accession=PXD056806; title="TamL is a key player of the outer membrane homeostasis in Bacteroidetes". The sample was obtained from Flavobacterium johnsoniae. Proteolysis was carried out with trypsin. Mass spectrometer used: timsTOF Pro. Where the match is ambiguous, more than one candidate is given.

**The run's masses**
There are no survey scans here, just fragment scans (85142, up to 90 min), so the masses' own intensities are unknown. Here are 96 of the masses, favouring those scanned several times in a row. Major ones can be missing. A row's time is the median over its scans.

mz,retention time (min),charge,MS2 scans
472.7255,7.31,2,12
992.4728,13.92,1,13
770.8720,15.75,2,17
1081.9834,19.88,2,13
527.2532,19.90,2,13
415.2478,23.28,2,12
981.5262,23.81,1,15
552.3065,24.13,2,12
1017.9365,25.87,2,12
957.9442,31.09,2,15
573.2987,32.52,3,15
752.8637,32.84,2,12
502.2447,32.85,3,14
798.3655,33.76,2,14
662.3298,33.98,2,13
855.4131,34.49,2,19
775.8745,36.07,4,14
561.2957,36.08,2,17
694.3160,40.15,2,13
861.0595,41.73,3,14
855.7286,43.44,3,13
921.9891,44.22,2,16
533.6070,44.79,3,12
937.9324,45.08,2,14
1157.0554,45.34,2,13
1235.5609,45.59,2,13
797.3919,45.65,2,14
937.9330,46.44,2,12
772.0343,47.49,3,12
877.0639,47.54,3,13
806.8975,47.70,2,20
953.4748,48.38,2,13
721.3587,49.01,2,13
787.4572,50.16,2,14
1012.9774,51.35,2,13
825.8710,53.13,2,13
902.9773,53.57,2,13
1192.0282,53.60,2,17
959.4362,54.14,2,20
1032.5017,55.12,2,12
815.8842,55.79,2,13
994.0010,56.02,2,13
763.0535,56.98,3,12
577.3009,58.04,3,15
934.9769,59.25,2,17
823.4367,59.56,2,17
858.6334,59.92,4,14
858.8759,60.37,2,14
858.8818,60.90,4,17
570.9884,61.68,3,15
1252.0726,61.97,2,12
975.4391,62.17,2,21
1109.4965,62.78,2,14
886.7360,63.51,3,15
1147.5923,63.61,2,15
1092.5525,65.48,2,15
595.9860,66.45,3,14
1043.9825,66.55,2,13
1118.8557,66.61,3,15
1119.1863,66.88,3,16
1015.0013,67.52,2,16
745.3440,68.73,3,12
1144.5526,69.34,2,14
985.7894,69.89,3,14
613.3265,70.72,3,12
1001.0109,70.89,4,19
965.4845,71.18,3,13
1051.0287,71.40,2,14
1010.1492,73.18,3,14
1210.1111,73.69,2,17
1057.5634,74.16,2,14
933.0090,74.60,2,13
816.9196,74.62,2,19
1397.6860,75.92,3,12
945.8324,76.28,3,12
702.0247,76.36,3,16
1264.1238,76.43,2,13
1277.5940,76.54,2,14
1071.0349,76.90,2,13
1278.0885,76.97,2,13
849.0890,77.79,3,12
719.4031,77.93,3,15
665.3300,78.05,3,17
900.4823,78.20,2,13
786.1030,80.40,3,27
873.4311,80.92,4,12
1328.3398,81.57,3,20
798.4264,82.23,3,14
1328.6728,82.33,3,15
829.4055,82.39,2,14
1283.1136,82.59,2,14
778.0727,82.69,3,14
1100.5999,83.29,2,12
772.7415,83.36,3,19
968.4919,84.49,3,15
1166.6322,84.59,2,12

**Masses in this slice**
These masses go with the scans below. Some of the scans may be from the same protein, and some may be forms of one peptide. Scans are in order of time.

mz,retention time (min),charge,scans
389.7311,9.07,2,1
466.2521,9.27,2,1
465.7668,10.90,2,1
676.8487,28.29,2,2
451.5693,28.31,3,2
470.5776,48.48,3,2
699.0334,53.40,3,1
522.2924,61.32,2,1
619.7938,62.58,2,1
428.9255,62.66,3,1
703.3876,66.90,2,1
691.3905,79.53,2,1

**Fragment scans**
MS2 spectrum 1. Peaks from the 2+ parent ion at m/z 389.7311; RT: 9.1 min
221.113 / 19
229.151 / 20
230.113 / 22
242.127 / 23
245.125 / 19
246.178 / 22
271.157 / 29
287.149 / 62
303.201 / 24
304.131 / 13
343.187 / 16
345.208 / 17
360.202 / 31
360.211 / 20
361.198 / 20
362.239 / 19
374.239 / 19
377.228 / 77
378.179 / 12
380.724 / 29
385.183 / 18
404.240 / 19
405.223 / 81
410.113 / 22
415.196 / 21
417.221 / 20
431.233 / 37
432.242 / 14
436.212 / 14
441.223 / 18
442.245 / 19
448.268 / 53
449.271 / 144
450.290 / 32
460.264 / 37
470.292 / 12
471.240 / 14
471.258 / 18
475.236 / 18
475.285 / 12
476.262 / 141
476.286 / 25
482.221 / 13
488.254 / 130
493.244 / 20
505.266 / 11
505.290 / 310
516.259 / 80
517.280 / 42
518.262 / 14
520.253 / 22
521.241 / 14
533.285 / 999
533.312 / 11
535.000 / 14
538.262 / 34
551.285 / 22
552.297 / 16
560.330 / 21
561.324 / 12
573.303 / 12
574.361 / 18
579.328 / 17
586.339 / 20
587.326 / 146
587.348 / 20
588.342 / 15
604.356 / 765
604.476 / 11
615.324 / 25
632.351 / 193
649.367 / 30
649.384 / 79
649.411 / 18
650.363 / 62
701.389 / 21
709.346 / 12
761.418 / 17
Annotated peaks: 246.178 y2, 303.201 y3, 374.239 y4, 475.285 y5, 405.223 b3, 476.262 b4, 533.285 b5, 632.351 b6, 229.151 y2-17, 287.149 b2-17, 516.259 b5-17, 615.324 b6-17, 377.228 a3, 448.268 a4, 505.290 a5, 604.356 a6, 380.724 parent-18(2+), 230.113 internal-TAG
Leading candidate: RFTAGVK
Posterior probability: 95%
From: Transcriptional regulator MraZ (mraZ, A0A1M5FTU9)

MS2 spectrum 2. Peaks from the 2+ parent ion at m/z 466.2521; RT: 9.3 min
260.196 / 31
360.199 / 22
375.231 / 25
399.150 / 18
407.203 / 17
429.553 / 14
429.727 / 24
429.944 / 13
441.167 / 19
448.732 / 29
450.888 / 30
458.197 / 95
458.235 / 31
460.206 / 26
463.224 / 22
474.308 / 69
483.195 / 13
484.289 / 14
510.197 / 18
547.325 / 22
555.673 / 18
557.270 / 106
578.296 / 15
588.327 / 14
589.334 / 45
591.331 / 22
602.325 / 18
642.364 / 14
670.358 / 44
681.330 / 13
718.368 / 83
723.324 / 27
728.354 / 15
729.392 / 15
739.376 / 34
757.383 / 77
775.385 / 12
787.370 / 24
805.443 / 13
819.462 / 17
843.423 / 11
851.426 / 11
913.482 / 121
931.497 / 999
Annotated peaks: 375.231 y3, 474.308 y4, 589.334 y5, 718.368 y6, 458.197 b4, 557.270 b5, 670.358 b6, 757.383 b7, 441.167 b4-17, 739.376 b7-18, 729.392 a7, 931.497 parent
Leading candidate: GREDVISR
Posterior probability: 99%
From: Anti-sigma-factor antagonist (Fjoh_3137, A5FF71)

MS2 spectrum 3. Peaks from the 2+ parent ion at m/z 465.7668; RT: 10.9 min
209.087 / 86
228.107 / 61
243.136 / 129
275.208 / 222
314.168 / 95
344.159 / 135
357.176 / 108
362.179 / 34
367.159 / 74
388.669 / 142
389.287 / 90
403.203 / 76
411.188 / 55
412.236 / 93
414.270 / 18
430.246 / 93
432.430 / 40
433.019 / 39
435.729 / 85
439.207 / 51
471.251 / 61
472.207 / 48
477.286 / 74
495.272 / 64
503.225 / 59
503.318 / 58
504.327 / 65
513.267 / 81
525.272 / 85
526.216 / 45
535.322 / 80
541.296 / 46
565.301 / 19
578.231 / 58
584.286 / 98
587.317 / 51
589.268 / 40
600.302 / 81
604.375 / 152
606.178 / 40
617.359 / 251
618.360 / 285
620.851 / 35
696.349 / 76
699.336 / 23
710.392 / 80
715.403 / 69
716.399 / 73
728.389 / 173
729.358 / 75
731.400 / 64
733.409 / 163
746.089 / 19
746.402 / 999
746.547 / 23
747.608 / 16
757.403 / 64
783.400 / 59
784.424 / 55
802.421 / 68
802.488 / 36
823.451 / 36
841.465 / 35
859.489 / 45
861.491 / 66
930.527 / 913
Annotated peaks: 275.208 y2, 503.318 y4, 617.359 y5, 746.402 y6, 859.489 y7, 430.246 y7(2+), 314.168 b3, 541.296 b5, 784.424 b7, 728.389 y6-18, 841.465 y7-18, 411.188 b4-17, 930.527 parent, 357.176 internal-LEN
Leading candidate: ALENLDKK
Posterior probability: 99%
From: Uncharacterized iron-regulated membrane protein (SAMN05444388_101698, A0A1M5H482)

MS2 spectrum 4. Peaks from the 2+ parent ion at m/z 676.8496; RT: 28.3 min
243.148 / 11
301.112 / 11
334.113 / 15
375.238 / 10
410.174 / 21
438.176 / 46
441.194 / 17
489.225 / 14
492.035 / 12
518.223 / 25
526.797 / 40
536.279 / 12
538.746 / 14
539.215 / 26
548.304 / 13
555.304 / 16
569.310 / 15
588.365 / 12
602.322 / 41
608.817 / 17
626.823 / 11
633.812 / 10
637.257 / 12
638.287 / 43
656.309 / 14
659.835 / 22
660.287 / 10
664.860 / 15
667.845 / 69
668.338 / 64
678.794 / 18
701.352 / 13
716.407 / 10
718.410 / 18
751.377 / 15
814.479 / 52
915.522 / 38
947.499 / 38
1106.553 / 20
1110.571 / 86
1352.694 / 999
Annotated peaks: 602.322 y5, 814.479 y7, 915.522 y8, 526.797 y9(2+), 555.304 y10(2+), 301.112 b3, 438.176 b4, 539.215 b5, 638.287 b6, 751.377 b7, 410.174 a4, 667.845 parent-18(2+), 668.338 parent-17(2+), 1352.694 parent
Leading candidate: NEGHTVIEAINR
Posterior probability: 99%
From: DUF1572 domain-containing protein (SAMN05444388_105228, A0A1M5P586)

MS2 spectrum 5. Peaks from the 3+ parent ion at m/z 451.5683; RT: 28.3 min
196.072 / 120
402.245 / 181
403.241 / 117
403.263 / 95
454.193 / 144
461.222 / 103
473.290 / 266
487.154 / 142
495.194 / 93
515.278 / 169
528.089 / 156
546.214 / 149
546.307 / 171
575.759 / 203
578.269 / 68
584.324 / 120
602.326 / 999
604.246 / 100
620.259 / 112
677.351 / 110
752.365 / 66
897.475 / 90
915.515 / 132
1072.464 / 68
Annotated peaks: 402.245 y3, 473.290 y4, 602.326 y5, 915.515 y8, 584.324 y5-18, 546.307 y10-18(2+)
Leading candidate: NEGHTVIEAINR
Posterior probability: 90%
From: DUF1572 domain-containing protein (SAMN05444388_105228, A0A1M5P586)

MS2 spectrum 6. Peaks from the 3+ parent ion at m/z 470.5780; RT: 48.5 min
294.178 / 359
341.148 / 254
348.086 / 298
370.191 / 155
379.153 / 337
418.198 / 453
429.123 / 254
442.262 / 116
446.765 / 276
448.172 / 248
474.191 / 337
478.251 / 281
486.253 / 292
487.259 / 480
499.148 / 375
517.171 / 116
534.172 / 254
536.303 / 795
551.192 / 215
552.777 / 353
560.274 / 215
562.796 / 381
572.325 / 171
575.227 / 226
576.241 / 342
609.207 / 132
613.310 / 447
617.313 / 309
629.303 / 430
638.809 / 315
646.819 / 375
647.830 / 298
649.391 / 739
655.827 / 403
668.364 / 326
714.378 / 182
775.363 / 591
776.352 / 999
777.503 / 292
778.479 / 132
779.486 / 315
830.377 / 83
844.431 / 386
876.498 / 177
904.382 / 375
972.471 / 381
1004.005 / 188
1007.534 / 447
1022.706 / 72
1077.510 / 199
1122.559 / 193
Annotated peaks: 294.178 y2, 536.303 y4, 649.391 y5, 446.765 y7(2+), 1007.534 y8, 1122.559 y9, 655.827 y11(2+), 552.777 y9-18(2+), 646.819 y11-18(2+), 486.253 internal-DKIE
Leading candidate: VSTDDDKIEIFK
Posterior probability: 99%
From: Lipoprotein (SAMN05444388_102637, A0A1M5JPG0)

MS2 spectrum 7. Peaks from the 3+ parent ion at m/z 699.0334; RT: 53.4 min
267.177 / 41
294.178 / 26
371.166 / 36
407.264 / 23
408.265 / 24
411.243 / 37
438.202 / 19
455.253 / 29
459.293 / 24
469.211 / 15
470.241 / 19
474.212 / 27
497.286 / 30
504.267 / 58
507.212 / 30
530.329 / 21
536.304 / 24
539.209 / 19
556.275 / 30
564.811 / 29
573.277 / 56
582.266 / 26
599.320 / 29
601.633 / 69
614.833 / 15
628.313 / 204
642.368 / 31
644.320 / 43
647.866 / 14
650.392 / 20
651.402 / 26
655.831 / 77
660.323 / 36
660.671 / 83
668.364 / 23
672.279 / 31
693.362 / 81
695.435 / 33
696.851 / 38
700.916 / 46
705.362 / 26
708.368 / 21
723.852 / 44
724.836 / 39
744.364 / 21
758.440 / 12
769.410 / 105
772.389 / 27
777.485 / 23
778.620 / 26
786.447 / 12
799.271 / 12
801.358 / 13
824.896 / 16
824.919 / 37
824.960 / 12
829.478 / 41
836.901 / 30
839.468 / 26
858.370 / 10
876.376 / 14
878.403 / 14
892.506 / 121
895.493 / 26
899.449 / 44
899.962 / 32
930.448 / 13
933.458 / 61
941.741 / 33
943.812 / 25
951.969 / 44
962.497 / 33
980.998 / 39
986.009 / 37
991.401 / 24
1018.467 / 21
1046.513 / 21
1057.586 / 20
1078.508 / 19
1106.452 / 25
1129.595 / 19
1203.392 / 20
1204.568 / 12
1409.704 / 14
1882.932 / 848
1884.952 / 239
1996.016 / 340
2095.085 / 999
Against scan 6, the neutral mass is about 685.37 Da heavier. Recurring here: that scan's y2, y4 and y11(2+).
Annotated peaks: 294.178 y2, 407.264 y3, 536.304 y4, 777.485 y6, 892.506 y7, 504.267 y8(2+), 655.831 y11(2+), 1409.704 y12, 705.362 y12(2+), 769.410 y13(2+), 1882.932 y16, 628.313 y16(3+), 1996.016 y17, 723.852 b13(2+), 696.851 y12-17(2+), 824.919 y14-18(2+), 933.458 y16-17(2+), 668.364 b6-18, 693.362 parent-17(3+), 2095.085 parent
Leading candidate: VLSEEKVSTDDDKIEIFK
Posterior probability: 99%
From: Lipoprotein (SAMN05444388_102637, A0A1M5JPG0)
Likely interfering peptide: GIVANNAVEAVAAAK, charge 2, m/z 699.39; its peaks: 459.293 y5, 530.329 y6, 758.440 y8, 829.478 y9

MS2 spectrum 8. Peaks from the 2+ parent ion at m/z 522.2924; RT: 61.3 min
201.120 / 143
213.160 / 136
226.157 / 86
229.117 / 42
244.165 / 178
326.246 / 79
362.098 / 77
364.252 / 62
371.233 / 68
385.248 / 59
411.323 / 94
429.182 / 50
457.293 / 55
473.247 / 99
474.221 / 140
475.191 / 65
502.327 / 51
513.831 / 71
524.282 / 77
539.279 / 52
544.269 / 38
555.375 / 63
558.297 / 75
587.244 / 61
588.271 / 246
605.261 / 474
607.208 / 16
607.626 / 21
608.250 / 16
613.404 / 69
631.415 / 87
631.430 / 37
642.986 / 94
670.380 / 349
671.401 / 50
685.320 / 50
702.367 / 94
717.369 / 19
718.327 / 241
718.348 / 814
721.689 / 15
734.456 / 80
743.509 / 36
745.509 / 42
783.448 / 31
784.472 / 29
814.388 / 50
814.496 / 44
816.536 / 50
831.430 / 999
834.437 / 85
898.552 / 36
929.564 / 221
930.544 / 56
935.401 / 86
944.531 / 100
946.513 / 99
Annotated peaks: 244.165 y2, 474.221 y4, 605.261 y5, 718.348 y6, 831.430 y7, 213.160 b2, 326.246 b3, 226.157 y2-18, 473.247 internal-LLMD
Leading candidate: VLLLMDDPK
Posterior probability: 99%
From: Lipoprotein (SAMN05444388_102637, A0A1M5JPG0)

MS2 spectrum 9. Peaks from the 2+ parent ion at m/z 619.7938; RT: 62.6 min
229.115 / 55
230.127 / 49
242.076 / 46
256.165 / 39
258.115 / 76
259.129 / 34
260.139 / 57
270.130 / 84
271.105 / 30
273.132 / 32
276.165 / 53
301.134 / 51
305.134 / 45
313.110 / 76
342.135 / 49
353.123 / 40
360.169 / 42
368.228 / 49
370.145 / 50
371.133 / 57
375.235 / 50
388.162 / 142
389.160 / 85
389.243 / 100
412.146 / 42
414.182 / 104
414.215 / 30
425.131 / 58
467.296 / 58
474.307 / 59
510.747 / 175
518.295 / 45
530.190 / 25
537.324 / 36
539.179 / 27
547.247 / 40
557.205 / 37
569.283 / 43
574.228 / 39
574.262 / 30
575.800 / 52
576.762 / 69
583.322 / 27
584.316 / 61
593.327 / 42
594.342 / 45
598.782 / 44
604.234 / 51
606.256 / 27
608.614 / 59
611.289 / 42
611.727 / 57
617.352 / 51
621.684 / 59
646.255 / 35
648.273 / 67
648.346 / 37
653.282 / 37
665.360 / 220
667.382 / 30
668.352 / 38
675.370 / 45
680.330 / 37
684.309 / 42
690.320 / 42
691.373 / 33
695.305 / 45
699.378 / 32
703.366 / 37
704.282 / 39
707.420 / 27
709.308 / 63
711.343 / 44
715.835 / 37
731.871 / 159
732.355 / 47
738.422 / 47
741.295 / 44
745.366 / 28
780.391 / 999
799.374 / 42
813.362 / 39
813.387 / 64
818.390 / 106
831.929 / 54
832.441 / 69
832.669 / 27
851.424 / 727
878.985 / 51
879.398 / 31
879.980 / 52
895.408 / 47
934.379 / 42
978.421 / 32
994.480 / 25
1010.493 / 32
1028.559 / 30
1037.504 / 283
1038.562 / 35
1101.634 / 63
Annotated peaks: 276.165 y2, 389.243 y3, 518.295 y4, 665.360 y5, 780.391 y6, 851.424 y7, 1037.504 y8, 388.162 b3, 574.228 b5, 648.346 y5-17, 510.747 y8-17(2+), 370.145 b3-18, 371.133 b3-17, 557.205 b5-17, 360.169 a3, 611.289 parent-17(2+)
Leading candidate: SNWADFEITR
Posterior probability: 99%
From: Uncharacterized iron-regulated membrane protein (SAMN05444388_101698, A0A1M5H482)

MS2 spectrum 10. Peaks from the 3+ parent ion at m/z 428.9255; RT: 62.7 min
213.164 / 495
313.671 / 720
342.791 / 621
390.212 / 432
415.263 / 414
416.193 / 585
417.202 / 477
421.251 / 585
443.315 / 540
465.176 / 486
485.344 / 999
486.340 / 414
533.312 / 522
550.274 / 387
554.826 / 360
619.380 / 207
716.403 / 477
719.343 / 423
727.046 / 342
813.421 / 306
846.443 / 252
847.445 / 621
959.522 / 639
Against scan 8, the neutral mass is about 241.18 Da heavier. Recurring here: that scan's b2. Moved by the same mass: scan 8's y2 to 485.344 (y4 here), y5 to 846.443 (y7 here), y6 to 959.522 (y8 here).
Annotated peaks: 485.344 y4, 846.443 y7, 959.522 y8, 213.164 b2
Leading candidate: VLLLMDDPKLK
Posterior probability: 90%
From: Lipoprotein (SAMN05444388_102637, A0A1M5JPG0)

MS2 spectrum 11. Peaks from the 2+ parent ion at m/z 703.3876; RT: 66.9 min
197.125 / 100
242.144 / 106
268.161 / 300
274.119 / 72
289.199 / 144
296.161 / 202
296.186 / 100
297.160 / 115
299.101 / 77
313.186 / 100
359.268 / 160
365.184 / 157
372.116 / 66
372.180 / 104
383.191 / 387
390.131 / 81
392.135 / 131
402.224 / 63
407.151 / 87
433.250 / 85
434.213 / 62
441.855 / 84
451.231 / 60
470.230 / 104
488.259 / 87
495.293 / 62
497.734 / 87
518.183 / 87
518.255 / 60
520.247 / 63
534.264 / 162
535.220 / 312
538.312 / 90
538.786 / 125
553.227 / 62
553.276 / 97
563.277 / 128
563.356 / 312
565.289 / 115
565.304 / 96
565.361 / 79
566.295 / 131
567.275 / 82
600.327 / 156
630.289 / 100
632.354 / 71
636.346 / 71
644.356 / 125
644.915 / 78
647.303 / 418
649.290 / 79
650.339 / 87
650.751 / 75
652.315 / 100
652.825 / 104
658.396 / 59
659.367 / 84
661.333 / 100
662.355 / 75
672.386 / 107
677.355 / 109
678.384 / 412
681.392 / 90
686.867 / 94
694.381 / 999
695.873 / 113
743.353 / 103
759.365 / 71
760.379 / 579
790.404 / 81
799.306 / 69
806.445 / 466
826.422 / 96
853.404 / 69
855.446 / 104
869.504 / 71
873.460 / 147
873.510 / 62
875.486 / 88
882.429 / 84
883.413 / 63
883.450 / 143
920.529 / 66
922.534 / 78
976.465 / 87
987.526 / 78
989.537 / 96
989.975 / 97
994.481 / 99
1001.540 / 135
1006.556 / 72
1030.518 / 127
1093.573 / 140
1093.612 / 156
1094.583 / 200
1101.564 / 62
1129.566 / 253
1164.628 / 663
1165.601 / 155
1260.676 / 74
Annotated peaks: 359.268 y3, 563.356 y5, 678.384 y6, 806.445 y7, 1006.556 y9, 1093.573 y10, 1164.628 y11, 313.186 b3, 600.327 b6, 989.537 y9-17, 538.786 y10-17(2+), 1260.676 y12-17, 296.161 b3-17, 383.191 b4-17, 470.230 b5-17, 882.429 b9-18, 883.413 b9-17, 1129.566 b11-17, 694.381 parent-18(2+)
Leading candidate: QLASSLQDGFVLK
Posterior probability: 99%
From: Transcriptional regulator MraZ (mraZ, A0A1M5FTU9)

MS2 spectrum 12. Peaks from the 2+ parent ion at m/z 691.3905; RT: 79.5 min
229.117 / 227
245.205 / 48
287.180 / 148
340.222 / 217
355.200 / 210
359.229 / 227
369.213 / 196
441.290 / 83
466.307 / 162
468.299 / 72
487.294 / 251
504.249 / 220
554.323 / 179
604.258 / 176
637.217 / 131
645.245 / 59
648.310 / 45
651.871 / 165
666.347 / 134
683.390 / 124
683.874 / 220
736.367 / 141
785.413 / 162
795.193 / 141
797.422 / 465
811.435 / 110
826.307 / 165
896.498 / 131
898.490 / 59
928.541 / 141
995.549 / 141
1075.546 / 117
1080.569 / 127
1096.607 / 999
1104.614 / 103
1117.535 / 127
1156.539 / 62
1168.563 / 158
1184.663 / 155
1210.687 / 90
Annotated peaks: 554.323 y4, 683.390 y5, 797.422 y6, 896.498 y7, 995.549 y8, 1096.607 y9, 666.347 y5-17, 369.213 b4-18, 811.435 b8-17, 504.249 internal-NELF
Leading candidate: TALTVVNELFFK
Posterior probability: 99%
From: Candidate beta-glycosidase Glycoside hydrolase family 2 (Fjoh_3111, A5FF86)

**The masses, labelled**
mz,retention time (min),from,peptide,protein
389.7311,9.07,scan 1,RFTAGVK,mraZ
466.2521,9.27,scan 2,GREDVISR,Anti-sigma-factor antagonist (A5FF71)
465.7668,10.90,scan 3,ALENLDKK,Uncharacterized iron-regulated membrane protein (A0A1M5H482)
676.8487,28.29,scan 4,NEGHTVIEAINR,DUF1572 domain-containing protein (A0A1M5P586)
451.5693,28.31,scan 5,NEGHTVIEAINR,DUF1572 domain-containing protein (A0A1M5P586)
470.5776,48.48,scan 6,VSTDDDKIEIFK,Lipoprotein (A0A1M5JPG0)
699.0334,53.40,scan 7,VLSEEKVSTDDDKIEIFK,Lipoprotein (A0A1M5JPG0)
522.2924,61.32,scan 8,VLLLMDDPK,Lipoprotein (A0A1M5JPG0)
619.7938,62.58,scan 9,SNWADFEITR,Uncharacterized iron-regulated membrane protein (A0A1M5H482)
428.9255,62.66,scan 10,VLLLMDDPKLK,Lipoprotein (A0A1M5JPG0)
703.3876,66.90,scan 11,QLASSLQDGFVLK,mraZ
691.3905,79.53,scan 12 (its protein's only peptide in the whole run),TALTVVNELFFK,Candidate beta-glycosidase Glycoside hydrolase family 2 (A5FF86) (rests on one peptide)

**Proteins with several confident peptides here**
- Scans 1 and 11: 2 peptides of Transcriptional regulator MraZ (mraZ, A0A1M5FTU9). These scans cover residues 27-39 and 78-84 of its 157 residues.
- Scans 3 and 9: 2 peptides of Uncharacterized iron-regulated membrane protein (SAMN05444388_101698, A0A1M5H482). These scans cover residues 62-69 and 269-278 of its 518 residues.
- Scans 6, 7, 8 and 10: 4 peptides of Lipoprotein (SAMN05444388_102637, A0A1M5JPG0). These scans cover residues 120-130 and 167-184 of its 269 residues.